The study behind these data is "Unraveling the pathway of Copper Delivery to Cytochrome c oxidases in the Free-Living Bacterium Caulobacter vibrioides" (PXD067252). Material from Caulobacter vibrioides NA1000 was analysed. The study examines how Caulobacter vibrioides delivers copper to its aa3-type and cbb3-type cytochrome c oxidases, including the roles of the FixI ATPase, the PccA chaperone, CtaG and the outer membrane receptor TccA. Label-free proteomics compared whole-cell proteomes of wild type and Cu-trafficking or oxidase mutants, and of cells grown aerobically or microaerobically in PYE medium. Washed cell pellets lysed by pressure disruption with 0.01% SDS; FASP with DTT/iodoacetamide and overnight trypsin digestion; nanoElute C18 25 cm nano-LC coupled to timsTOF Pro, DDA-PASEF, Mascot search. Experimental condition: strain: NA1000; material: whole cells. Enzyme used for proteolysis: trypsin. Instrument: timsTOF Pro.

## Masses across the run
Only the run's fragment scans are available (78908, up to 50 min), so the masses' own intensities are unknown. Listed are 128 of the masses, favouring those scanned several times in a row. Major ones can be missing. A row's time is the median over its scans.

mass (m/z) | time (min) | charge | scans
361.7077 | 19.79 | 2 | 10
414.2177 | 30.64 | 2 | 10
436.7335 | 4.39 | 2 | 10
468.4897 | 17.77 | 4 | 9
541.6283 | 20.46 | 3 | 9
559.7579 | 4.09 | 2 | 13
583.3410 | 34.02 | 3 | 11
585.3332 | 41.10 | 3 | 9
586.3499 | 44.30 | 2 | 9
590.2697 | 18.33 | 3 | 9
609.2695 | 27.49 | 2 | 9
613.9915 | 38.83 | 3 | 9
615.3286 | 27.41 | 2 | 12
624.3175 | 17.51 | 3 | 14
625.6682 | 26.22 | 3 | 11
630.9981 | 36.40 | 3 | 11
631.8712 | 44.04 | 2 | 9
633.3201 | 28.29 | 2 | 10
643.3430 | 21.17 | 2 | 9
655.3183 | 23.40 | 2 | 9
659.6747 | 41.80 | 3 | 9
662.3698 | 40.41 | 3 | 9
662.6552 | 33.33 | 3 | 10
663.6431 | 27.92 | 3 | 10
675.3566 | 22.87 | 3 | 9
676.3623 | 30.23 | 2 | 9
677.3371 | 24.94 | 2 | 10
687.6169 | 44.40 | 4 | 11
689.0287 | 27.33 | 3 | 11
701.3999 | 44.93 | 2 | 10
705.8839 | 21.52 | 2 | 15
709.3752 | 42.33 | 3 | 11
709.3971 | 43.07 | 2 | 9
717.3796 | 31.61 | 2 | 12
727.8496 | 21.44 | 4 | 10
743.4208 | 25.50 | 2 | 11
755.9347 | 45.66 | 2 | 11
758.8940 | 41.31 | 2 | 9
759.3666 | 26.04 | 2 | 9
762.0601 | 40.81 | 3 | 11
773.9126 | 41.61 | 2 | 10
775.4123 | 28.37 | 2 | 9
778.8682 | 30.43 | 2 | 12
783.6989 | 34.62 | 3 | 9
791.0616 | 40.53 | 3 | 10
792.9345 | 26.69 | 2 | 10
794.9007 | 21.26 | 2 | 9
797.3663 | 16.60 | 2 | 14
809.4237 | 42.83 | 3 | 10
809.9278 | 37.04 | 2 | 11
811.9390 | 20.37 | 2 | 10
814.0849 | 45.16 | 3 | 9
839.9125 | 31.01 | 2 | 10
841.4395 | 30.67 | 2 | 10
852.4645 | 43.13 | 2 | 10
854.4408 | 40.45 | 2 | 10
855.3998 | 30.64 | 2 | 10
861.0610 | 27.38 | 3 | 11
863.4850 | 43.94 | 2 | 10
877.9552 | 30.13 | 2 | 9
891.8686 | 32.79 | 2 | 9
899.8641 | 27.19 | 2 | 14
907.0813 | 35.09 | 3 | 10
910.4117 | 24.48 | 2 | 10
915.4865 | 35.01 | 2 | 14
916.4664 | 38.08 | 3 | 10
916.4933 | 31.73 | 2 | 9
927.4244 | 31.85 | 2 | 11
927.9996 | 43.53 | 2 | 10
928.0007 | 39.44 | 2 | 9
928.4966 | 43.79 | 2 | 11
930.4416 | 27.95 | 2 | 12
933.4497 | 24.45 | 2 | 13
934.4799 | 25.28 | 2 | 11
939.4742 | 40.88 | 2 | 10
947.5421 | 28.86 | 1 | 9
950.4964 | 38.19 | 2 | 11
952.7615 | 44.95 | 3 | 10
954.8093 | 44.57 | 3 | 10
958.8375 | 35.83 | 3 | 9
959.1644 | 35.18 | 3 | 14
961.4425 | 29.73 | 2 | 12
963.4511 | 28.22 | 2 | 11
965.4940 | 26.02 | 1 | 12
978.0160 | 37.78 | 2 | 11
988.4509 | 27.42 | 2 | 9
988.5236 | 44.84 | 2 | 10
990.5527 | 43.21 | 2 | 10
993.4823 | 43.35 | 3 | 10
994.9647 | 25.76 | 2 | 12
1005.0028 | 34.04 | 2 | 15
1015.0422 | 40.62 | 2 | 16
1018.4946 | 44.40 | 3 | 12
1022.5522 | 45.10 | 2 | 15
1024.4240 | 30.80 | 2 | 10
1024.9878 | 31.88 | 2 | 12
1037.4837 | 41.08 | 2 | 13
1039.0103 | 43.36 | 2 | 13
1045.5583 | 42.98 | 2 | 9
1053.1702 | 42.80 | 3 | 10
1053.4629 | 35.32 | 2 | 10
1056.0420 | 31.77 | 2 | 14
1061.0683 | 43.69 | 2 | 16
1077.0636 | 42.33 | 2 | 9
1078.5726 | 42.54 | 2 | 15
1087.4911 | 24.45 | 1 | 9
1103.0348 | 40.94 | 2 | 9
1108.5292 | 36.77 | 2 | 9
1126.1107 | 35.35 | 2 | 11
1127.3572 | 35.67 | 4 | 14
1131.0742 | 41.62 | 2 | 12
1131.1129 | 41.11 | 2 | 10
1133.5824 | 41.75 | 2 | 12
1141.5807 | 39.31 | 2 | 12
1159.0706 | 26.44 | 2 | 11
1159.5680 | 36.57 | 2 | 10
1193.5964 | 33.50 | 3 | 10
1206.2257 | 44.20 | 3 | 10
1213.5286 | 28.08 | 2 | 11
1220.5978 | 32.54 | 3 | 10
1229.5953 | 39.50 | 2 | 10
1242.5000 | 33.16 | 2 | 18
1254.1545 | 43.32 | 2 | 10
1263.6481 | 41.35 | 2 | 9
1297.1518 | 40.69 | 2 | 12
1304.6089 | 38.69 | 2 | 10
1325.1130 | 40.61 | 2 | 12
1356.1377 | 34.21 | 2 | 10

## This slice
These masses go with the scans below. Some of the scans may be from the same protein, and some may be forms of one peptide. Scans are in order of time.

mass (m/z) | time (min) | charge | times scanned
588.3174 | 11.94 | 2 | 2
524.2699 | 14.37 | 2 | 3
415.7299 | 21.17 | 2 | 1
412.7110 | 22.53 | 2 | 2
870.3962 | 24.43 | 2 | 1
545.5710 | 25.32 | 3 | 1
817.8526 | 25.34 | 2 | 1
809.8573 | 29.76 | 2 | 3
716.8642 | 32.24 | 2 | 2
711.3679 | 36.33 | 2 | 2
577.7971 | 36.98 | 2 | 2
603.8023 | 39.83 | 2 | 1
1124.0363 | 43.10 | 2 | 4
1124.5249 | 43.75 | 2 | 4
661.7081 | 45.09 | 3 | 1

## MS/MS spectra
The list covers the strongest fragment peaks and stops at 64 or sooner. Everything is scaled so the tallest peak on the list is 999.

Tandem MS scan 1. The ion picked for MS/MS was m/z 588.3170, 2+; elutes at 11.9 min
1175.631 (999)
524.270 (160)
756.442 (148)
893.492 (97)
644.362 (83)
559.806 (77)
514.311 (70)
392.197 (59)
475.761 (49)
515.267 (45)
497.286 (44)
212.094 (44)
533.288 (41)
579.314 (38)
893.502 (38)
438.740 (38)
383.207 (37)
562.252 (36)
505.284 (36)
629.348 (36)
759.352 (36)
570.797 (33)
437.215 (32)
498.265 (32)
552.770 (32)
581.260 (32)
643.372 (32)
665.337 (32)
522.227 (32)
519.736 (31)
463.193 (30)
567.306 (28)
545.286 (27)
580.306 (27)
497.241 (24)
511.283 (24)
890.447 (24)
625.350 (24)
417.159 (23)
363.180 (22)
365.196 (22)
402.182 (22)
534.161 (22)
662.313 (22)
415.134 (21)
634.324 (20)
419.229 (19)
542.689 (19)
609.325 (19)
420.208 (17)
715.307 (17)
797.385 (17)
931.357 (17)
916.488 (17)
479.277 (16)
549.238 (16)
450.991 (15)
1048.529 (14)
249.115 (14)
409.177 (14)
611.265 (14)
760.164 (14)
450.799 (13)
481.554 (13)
Best candidate: GPAGHIEPNRK
Confidence in the match: secure, 99%
From: MuttS related protein (CCNA_03855, A0A0H3CCN6)
Peak labels:
514.311,y(4)
756.442,y(6)
893.492,y(7)
475.761,y(8)++
511.283,y(9)++
559.806,y(10)++
533.288,b(6)
662.313,b(7)
437.215,b(9)++
515.267,b(10)++
497.286,y(4)-NH3
625.350,y(5)-H2O
438.740,y(7)-NH3++
402.182,b(5)-H2O
579.314,precursor-H2O++
1175.631,precursor
363.180,PAGH internal

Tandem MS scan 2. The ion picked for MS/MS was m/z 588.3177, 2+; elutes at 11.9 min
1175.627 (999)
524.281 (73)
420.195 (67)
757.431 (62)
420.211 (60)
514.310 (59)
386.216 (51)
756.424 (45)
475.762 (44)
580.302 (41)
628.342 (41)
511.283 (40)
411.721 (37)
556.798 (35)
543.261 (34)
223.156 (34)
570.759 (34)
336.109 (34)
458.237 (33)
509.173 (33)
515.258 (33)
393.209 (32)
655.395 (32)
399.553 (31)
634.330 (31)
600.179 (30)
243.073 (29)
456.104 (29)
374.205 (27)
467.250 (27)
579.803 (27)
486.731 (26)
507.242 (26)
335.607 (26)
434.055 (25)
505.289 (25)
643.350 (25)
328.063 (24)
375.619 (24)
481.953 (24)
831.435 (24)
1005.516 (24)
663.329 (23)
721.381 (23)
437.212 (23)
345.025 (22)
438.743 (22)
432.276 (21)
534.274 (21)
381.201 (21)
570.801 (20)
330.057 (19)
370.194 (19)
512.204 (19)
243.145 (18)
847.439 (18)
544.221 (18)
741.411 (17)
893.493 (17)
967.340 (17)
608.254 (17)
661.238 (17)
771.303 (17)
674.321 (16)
The same precursor as scan 1 and at about the same time. Recurring here: scan 1's b(9)++, b(10)++, y(4), y(6), y(7), y(8)++ and y(9)++.
Best candidate: GPAGHIEPNRK
Confidence in the match: probable, 90%
From: MuttS related protein (CCNA_03855, A0A0H3CCN6)
Peak labels:
514.310,y(4)
643.350,y(5)
756.424,y(6)
893.493,y(7)
475.762,y(8)++
511.283,y(9)++
420.195,b(5)
437.212,b(9)++
515.258,b(10)++
438.743,y(7)-NH3++
467.250,y(8)-NH3++
579.803,precursor-NH3++
1175.627,precursor

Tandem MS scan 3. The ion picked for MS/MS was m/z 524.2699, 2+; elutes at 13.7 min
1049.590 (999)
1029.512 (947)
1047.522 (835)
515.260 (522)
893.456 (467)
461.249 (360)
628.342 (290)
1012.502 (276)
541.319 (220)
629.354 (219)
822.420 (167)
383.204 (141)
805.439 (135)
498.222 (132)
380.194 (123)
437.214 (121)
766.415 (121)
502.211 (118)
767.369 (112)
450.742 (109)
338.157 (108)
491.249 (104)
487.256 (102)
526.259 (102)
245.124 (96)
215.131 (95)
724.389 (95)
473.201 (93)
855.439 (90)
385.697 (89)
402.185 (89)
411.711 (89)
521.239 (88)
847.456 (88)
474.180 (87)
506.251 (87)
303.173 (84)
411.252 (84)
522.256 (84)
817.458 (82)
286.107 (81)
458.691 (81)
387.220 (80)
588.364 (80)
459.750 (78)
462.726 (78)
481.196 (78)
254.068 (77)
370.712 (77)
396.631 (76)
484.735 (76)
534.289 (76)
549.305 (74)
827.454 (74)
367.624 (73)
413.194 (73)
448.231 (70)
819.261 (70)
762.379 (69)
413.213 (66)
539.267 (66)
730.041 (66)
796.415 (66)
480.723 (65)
Against scan 1, the neutral mass is about 128.09 Da lighter. The peaks in common include that scan's b(9)++. Shifted by that mass, divided by the ion's charge: that scan's y(6) to 628.342 (y(5) here), y(8)++ to 411.711 (y(7)++ here).
Best candidate: GPAGHIEPNR
Confidence in the match: secure, 98%
From: MuttS related protein (CCNA_03855, A0A0H3CCN6)
Peak labels:
515.260,y(4)
628.342,y(5)
383.204,y(6)++
822.420,y(7)
411.711,y(7)++
893.456,y(8)
380.194,b(8)++
437.214,b(9)++
402.185,b(5)-H2O

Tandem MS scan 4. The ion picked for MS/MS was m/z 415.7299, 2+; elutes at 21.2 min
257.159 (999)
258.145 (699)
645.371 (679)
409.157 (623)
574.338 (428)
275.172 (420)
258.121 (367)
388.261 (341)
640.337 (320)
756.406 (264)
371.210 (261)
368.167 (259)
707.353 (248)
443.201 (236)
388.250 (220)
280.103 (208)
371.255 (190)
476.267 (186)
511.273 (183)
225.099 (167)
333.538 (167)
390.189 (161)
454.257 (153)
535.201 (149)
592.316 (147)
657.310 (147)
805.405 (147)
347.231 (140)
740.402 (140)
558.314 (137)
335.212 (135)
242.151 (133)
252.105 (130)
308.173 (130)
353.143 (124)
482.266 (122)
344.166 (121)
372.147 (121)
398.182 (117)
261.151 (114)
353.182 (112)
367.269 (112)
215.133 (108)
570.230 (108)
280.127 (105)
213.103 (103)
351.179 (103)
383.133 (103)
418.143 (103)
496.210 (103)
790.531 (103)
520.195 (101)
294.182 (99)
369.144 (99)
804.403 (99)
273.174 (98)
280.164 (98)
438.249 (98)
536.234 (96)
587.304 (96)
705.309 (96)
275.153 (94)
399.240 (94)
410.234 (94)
Best candidate: GQAWIQK
Confidence in the match: probable, 95%
From: N5-carboxyaminoimidazole ribonucleotide synthase (purK, A0A0H3CBG8)
Peak labels:
275.172,y(2)
388.261,y(3)
574.338,y(4)
645.371,y(5)
443.201,b(4)
257.159,y(2)-H2O
258.145,y(2)-NH3
756.406,y(6)-NH3
371.210,AWI internal

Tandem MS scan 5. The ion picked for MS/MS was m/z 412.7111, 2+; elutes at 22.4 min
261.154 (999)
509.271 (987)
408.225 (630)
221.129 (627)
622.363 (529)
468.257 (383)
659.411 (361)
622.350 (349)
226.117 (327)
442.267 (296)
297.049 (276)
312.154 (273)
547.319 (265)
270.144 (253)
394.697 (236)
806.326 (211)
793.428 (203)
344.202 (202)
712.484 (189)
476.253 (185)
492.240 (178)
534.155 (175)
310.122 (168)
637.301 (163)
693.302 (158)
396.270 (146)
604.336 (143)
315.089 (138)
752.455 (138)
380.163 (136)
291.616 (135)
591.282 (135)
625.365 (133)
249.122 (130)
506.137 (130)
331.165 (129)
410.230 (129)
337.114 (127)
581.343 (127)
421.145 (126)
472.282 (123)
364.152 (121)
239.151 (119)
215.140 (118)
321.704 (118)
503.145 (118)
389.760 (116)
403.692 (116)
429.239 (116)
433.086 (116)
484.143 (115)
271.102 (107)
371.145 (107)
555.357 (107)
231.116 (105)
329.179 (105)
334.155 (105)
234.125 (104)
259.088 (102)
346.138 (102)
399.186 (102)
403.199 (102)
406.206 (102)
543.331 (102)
Best candidate: SDLTFNK
Confidence in the match: probable, 95%
From: Cytochrome c2 (CCNA_03030, A0A0H3CC26)
Peak labels:
261.154,y(2)
408.225,y(3)
509.271,y(4)
622.350,y(5)
492.240,y(4)-NH3
604.336,y(5)-H2O
399.186,b(4)-H2O
476.253,LTFN internal

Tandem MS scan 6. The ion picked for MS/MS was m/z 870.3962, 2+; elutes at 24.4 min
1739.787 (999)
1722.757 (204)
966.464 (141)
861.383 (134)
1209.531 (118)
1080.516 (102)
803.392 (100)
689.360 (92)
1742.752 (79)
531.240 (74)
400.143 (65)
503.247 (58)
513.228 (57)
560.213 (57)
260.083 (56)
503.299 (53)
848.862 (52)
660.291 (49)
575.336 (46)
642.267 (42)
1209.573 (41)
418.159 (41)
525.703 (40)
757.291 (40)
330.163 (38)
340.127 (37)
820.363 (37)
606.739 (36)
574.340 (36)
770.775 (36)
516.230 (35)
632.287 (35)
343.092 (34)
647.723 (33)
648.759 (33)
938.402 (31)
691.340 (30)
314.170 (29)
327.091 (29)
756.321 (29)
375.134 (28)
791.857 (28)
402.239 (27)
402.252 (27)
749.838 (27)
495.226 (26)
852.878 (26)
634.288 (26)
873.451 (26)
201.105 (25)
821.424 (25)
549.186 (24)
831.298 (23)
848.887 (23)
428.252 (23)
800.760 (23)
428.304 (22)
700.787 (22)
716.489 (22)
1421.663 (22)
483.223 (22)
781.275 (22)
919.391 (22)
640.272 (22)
Best candidate: none found

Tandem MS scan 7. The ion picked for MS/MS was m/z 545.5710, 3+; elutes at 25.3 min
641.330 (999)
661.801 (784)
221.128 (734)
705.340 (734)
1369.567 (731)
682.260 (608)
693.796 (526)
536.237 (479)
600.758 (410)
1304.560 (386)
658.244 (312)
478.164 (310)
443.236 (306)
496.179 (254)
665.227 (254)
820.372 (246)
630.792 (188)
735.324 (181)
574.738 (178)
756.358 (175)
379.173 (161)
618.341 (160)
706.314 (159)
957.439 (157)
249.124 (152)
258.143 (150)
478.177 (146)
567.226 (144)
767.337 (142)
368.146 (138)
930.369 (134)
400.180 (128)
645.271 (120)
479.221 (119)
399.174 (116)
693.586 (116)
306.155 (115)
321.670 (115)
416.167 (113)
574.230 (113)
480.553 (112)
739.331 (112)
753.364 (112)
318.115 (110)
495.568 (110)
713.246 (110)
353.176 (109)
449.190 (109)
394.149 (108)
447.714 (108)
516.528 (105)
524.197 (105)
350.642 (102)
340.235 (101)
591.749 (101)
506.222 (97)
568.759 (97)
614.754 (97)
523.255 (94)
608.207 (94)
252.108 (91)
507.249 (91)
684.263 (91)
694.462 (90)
Best candidate: TFWENHDPTQGM[Oxidation]R
Confidence in the match: secure, 99%
From: Peptide methionine sulfoxide reductase MsrA 1 (msrA1, Q9A9I6)
Peak labels:
379.173,y(3)
705.340,y(6)
353.176,y(6)++
820.372,y(7)
957.439,y(8)
479.221,y(8)++
536.237,y(9)++
600.758,y(10)++
693.796,y(11)++
767.337,y(12)++
249.124,b(2)
930.369,b(7)
443.236,y(4)-CH4SO
568.759,y(10)-CH4SO++
591.749,y(10)-H2O++
1369.567,y(11)-NH3
661.801,y(11)-CH4SO++
399.174,b(6)-H2O++
221.128,a(2)
496.179,ENHD internal

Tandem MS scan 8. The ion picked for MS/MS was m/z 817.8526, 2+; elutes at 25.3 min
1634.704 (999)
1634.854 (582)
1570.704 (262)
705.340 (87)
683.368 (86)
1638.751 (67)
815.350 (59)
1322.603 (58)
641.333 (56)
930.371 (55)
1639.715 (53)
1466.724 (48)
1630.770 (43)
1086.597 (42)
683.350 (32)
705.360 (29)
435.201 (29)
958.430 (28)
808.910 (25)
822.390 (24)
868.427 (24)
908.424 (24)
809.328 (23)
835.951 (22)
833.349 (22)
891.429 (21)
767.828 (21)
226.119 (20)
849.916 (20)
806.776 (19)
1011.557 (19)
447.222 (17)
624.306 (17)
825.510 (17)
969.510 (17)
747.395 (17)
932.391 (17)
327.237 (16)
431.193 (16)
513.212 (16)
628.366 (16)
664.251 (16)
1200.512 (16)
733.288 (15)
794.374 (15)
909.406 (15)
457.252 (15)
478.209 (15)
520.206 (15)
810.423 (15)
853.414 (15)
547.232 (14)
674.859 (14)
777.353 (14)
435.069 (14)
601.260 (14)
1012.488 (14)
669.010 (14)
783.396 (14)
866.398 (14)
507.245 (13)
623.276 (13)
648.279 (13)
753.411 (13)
Best candidate: TFWENHDPTQGM[Oxidation]R
Confidence in the match: probable, 90%
From: Peptide methionine sulfoxide reductase MsrA 1 (msrA1, Q9A9I6)
Peak labels:
705.340,y(6)
1200.512,y(10)
435.201,b(3)
815.350,b(6)
930.371,b(7)
648.279,b(11)-H2O++
809.328,precursor-NH3++
1634.704,precursor

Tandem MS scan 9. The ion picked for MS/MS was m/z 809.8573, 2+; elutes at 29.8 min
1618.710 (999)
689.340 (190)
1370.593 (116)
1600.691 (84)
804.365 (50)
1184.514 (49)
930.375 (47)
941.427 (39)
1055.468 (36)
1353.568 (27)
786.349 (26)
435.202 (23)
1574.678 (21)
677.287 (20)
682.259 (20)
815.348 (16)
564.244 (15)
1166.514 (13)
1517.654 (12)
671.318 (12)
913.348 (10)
Relative to scan 8, this peptide measures about 15.99 Da lighter. Recurring here: that scan's b(3), b(6) and b(7). Shifted by that mass: scan 8's y(6) to 689.340, y(10) to 1184.514.
Best candidate: TFWENHDPTQGMR
Confidence in the match: secure, 99%
From: Peptide methionine sulfoxide reductase MsrA 1 (msrA1, Q9A9I6)
Peak labels:
689.340,y(6)
804.365,y(7)
941.427,y(8)
1055.468,y(9)
1184.514,y(10)
1370.593,y(11)
1517.654,y(12)
435.202,b(3)
564.244,b(4)
815.348,b(6)
930.375,b(7)
786.349,y(7)-H2O
1166.514,y(10)-H2O
1353.568,y(11)-NH3
677.287,y(11)-NH3++
913.348,b(7)-NH3
1618.710,precursor

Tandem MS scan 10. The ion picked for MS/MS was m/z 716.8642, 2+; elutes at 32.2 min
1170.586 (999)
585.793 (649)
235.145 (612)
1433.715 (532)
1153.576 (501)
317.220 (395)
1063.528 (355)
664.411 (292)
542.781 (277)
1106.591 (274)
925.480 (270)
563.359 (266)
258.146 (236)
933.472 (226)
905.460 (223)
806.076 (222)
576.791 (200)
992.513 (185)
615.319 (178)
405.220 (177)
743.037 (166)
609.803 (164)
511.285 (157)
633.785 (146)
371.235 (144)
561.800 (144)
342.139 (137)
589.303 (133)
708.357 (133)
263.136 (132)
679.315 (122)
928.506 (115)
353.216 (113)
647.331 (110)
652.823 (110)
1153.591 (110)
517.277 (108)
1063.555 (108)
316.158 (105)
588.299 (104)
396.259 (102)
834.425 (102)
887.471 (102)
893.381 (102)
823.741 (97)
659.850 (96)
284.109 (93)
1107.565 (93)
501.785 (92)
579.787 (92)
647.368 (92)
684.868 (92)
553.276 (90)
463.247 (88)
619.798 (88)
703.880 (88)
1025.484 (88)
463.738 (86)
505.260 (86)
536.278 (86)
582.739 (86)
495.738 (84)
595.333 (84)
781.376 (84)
Best candidate: YVSGTNM[Oxidation]TFVGLK
Confidence in the match: probable, 90%
From: Cytochrome c2 (CCNA_03030, A0A0H3CC26)
Peak labels:
317.220,y(3)
563.359,y(5)
664.411,y(6)
925.480,y(8)
463.247,y(8)++
1170.586,y(11)
585.793,y(11)++
263.136,b(2)
647.368,y(6)-NH3
505.260,y(9)-NH3++
1106.591,y(11)-CH4SO
1153.576,y(11)-NH3
576.791,y(11)-H2O++
235.145,a(2)
684.868,precursor-CH4SO++
708.357,precursor-NH3++
Likely interfering peptide: GVTLASASTLEAEGK, charge 2, m/z 717.38; its peaks: b(3) 258.146, y(8) 834.425, y(9) 905.460, y(11) 1063.528

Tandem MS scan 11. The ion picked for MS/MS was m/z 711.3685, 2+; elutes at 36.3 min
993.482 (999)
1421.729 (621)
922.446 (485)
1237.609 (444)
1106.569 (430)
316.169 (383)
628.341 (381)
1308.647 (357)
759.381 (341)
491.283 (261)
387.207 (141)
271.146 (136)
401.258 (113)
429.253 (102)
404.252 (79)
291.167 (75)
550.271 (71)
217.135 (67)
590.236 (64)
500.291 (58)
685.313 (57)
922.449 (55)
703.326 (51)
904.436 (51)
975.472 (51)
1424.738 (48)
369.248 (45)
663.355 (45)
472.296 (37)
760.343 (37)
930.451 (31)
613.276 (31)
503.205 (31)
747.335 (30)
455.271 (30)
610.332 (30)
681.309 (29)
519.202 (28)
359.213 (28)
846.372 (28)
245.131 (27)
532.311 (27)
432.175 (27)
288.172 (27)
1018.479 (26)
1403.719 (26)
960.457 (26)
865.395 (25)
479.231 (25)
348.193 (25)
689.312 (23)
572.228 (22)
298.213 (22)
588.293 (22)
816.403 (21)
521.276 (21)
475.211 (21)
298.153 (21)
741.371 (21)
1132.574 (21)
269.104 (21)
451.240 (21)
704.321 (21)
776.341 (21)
Best candidate: IAMIAYMHSLGSK
Confidence in the match: secure, 99%
From: Cytochrome c2 (CCNA_03030, A0A0H3CC26)
Peak labels:
291.167,y(3)
404.252,y(4)
491.283,y(5)
628.341,y(6)
759.381,y(7)
922.446,y(8)
993.482,y(9)
1106.569,y(10)
1237.609,y(11)
1308.647,y(12)
316.169,b(3)
429.253,b(4)
500.291,b(5)
663.355,b(6)
1018.479,b(9)
610.332,y(6)-H2O
741.371,y(7)-H2O
904.436,y(8)-H2O
975.472,y(9)-H2O
288.172,a(3)
401.258,a(4)
472.296,a(5)
1421.729,precursor
217.135,MI-CO internal
245.131,MI internal
348.193,IAY internal
387.207,AMIA internal
479.231,MIAY internal
503.205,AYMH internal
519.202,YMHS internal

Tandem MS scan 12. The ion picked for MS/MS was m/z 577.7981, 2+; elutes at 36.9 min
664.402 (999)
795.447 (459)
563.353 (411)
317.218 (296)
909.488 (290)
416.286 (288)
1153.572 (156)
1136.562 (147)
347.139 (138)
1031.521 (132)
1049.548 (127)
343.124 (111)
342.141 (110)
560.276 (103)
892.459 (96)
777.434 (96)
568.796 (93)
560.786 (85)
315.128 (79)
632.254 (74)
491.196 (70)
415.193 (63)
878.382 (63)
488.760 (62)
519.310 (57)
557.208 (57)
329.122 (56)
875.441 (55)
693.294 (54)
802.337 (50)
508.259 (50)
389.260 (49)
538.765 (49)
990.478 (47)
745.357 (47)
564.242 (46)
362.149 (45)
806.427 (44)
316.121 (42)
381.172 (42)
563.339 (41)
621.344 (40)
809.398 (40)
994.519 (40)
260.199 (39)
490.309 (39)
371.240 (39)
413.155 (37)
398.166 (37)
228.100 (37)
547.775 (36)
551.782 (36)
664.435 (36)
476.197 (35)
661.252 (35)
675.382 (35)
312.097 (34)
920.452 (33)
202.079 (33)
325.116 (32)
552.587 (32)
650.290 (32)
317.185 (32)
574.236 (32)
Compared with scan 10, the neutral mass is about 278.13 Da lighter. The peaks in common include that scan's y(3), y(5) and y(6).
Best candidate: SGTNMTFVGLK
Confidence in the match: secure, 99%
From: Cytochrome c2 (CCNA_03030, A0A0H3CC26)
Peak labels:
260.199,y(2)
317.218,y(3)
416.286,y(4)
563.353,y(5)
664.402,y(6)
795.447,y(7)
909.488,y(8)
491.196,b(5)
777.434,y(7)-H2O
892.459,y(8)-NH3
1049.548,y(10)-H2O
228.100,b(3)-H2O
342.141,b(4)-H2O
343.124,b(4)-NH3
574.236,b(6)-H2O
878.382,b(9)-NH3
990.478,b(10)-H2O
568.796,precursor-H2O++
347.139,TNM internal

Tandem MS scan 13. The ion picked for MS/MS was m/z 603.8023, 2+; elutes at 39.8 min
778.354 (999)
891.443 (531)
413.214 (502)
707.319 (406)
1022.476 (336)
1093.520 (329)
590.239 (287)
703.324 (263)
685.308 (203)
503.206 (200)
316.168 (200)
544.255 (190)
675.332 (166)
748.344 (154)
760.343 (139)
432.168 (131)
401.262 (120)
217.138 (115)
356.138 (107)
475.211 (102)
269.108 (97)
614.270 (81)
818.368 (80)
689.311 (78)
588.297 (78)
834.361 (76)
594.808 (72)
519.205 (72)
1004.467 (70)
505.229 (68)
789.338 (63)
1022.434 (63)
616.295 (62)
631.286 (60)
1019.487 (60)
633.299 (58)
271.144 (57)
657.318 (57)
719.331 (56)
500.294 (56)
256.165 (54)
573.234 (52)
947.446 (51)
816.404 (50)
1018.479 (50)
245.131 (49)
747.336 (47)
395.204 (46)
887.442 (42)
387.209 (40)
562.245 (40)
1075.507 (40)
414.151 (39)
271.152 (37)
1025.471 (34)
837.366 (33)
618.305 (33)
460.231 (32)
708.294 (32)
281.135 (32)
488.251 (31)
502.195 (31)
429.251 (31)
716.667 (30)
Relative to scan 11, the neutral mass is about 215.13 Da lighter. Recurring here: scan 11's b(3), b(4), b(5) and b(9). Moved by the same mass: scan 11's y(6) to 413.214 (y(4) here), y(7) to 544.255 (y(5) here), y(8) to 707.319 (y(6) here), y(9) to 778.354 (y(7) here), y(10) to 891.443 (y(8) here).
Best candidate: IAMIAYMHSLG
Confidence in the match: secure, 99%
From: Cytochrome c2 (CCNA_03030, A0A0H3CC26)
Peak labels:
413.214,y(4)
544.255,y(5)
707.319,y(6)
778.354,y(7)
891.443,y(8)
1022.476,y(9)
1093.520,y(10)
316.168,b(3)
429.251,b(4)
500.294,b(5)
1018.479,b(9)
395.204,y(4)-H2O
689.311,y(6)-H2O
760.343,y(7)-H2O
1004.467,y(9)-H2O
1075.507,y(10)-H2O
594.808,precursor-H2O++
217.138,MI-CO internal
245.131,MI internal
269.108,MH internal
356.138,MHS internal
432.168,YMH internal
503.206,AYMH internal
519.205,YMHS internal
1019.487,b(9) iso1

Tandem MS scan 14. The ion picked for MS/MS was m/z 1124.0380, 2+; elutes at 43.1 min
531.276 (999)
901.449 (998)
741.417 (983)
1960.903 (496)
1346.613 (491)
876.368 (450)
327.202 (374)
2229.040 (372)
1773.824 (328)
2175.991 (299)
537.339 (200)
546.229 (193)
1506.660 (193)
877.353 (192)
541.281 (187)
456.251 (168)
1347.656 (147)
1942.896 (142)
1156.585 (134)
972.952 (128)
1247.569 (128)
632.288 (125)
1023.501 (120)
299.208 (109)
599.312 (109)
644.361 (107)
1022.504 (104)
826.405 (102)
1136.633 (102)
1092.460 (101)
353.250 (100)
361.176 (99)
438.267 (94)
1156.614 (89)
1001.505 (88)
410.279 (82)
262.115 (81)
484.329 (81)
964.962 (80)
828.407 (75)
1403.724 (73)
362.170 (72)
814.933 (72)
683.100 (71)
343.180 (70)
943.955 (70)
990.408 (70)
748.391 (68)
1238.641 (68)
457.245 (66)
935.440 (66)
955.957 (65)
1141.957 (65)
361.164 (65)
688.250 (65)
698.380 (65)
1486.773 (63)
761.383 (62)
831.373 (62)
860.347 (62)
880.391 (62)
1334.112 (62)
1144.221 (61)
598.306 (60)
Best candidate: NPNGYC[Carbamidomethyl]GIGGTGVVC[Carbamidomethyl]PIGLGVEG
Confidence in the match: secure, 99%
From: Peptide methionine sulfoxide reductase MsrA 1 (msrA1, Q9A9I6)
Peak labels:
361.176,y(4)
531.276,y(6)
644.361,y(7)
741.417,y(8)
901.449,y(9)
1156.614,y(12)
546.229,b(5)
876.368,b(8)
990.408,b(10)
1247.569,b(13)
1346.613,b(14)
1506.660,b(15)
1773.824,b(18)
456.251,y(5)-H2O
688.250,b(6)-H2O
327.202,GLGV internal
537.339,PIGLGV internal

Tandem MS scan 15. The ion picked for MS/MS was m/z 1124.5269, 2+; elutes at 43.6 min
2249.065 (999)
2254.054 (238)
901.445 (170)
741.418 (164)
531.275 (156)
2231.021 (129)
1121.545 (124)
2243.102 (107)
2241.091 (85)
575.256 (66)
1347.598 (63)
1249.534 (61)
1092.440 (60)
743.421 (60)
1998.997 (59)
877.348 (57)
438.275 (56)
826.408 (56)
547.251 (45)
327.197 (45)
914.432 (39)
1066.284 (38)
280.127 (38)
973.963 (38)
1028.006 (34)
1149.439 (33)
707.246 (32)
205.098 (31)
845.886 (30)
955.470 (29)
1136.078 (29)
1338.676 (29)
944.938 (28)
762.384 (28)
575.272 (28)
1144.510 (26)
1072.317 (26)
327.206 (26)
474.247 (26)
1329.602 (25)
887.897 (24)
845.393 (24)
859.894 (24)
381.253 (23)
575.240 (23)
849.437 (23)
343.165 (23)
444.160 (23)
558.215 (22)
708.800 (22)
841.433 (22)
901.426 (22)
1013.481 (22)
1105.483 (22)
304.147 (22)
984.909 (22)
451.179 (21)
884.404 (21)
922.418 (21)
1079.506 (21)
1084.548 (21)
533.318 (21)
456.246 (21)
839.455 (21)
Against scan 14, this peptide measures about 0.98 Da heavier. Shared peaks include that scan's y(6), y(8) and y(9). Moved by the same mass: that scan's b(8) to 877.348, b(14) to 1347.598.
Best candidate: NPN[Deamidated]GYC[Carbamidomethyl]GIGGTGVVC[Carbamidomethyl]PIGLGVEG
Confidence in the match: favoured, 70%
Lower-ranked matches: N[Deamidated]PNGYC[Carbamidomethyl]GIGGTGVVC[Carbamidomethyl]PIGLGVEG [outside chance, 20%]
From: Peptide methionine sulfoxide reductase MsrA 1 (msrA1, Q9A9I6)
Peak labels under the best match:
304.147,y(3)
531.275,y(6)
741.418,y(8)
901.445,y(9)
707.246,b(6)
877.348,b(8)
1092.440,b(11)
1347.598,b(14)
343.165,y(4)-H2O
456.246,y(5)-H2O
1329.602,b(14)-H2O

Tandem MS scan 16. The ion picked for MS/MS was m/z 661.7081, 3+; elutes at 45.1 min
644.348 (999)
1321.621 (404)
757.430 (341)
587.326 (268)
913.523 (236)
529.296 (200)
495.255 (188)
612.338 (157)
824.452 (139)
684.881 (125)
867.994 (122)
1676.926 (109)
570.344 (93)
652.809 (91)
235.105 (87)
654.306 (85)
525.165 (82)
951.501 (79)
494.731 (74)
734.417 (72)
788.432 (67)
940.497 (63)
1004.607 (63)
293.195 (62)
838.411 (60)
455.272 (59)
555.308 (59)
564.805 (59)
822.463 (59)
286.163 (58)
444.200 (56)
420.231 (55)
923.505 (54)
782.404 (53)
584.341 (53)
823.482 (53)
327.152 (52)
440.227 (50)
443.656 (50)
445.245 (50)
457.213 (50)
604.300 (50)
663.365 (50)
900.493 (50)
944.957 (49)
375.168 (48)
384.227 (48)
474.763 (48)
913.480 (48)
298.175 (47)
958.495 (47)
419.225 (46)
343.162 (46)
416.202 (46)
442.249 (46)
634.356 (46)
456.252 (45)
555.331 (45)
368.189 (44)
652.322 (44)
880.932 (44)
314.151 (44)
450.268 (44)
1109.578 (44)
Best candidate: ASFPLVPGSTIGVLGGGQLGR
Confidence in the match: probable, 90%
From: N5-carboxyaminoimidazole ribonucleotide synthase (purK, A0A0H3CBG8)
Peak labels:
587.326,y(6)
644.348,y(7)
757.430,y(8)
913.523,y(10)
684.881,y(15)++
734.417,y(16)++
455.272,y(4)-H2O
456.252,y(4)-NH3
555.331,y(12)-H2O++
343.162,PGST internal
445.245,SFPL internal

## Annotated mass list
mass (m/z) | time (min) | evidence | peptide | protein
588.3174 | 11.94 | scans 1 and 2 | GPAGHIEPNRK | MuttS related protein (A0A0H3CCN6)
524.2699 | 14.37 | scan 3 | GPAGHIEPNR | MuttS related protein (A0A0H3CCN6)
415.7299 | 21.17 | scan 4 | GQAWIQK | purK
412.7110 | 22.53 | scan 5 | SDLTFNK | Cytochrome c2 (A0A0H3CC26)
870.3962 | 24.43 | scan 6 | unlabelled | -
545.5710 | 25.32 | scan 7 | TFWENHDPTQGM[Oxidation]R | msrA1
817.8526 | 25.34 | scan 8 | TFWENHDPTQGM[Oxidation]R | msrA1
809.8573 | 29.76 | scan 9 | TFWENHDPTQGMR | msrA1
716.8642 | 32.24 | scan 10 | YVSGTNM[Oxidation]TFVGLK | Cytochrome c2 (A0A0H3CC26)
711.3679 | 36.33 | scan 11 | IAMIAYMHSLGSK | Cytochrome c2 (A0A0H3CC26)
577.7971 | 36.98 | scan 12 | SGTNMTFVGLK | Cytochrome c2 (A0A0H3CC26)
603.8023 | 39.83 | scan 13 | IAMIAYMHSLG | Cytochrome c2 (A0A0H3CC26)
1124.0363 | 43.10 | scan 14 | NPNGYC[Carbamidomethyl]GIGGTGVVC[Carbamidomethyl]PIGLGVEG | msrA1
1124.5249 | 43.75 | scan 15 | NPN[Deamidated]GYC[Carbamidomethyl]GIGGTGVVC[Carbamidomethyl]PIGLGVEG (site uncertain) | msrA1
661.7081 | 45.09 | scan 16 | ASFPLVPGSTIGVLGGGQLGR | purK

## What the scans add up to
- Scans 1, 2 and 3: 2 peptides of MuttS related protein (CCNA_03855, A0A0H3CCN6). These scans cover residues 81-91 of its 189 residues.
- Scans 4 and 16: 2 peptides of N5-carboxyaminoimidazole ribonucleotide synthase (purK, A0A0H3CBG8). These scans cover residues 2-22 and 159-165 of its 361 residues.
- Scans 5, 10, 11, 12 and 13: 5 peptides of Cytochrome c2 (CCNA_03030, A0A0H3CC26). These scans cover residues 2-8, 144-156 and 162-174 of its 228 residues.
- Scans 7, 8, 9, 14 and 15: 2 peptides of Peptide methionine sulfoxide reductase MsrA 1 (msrA1, Q9A9I6). These scans cover residues 116-128 and 195-217 of its 217 residues.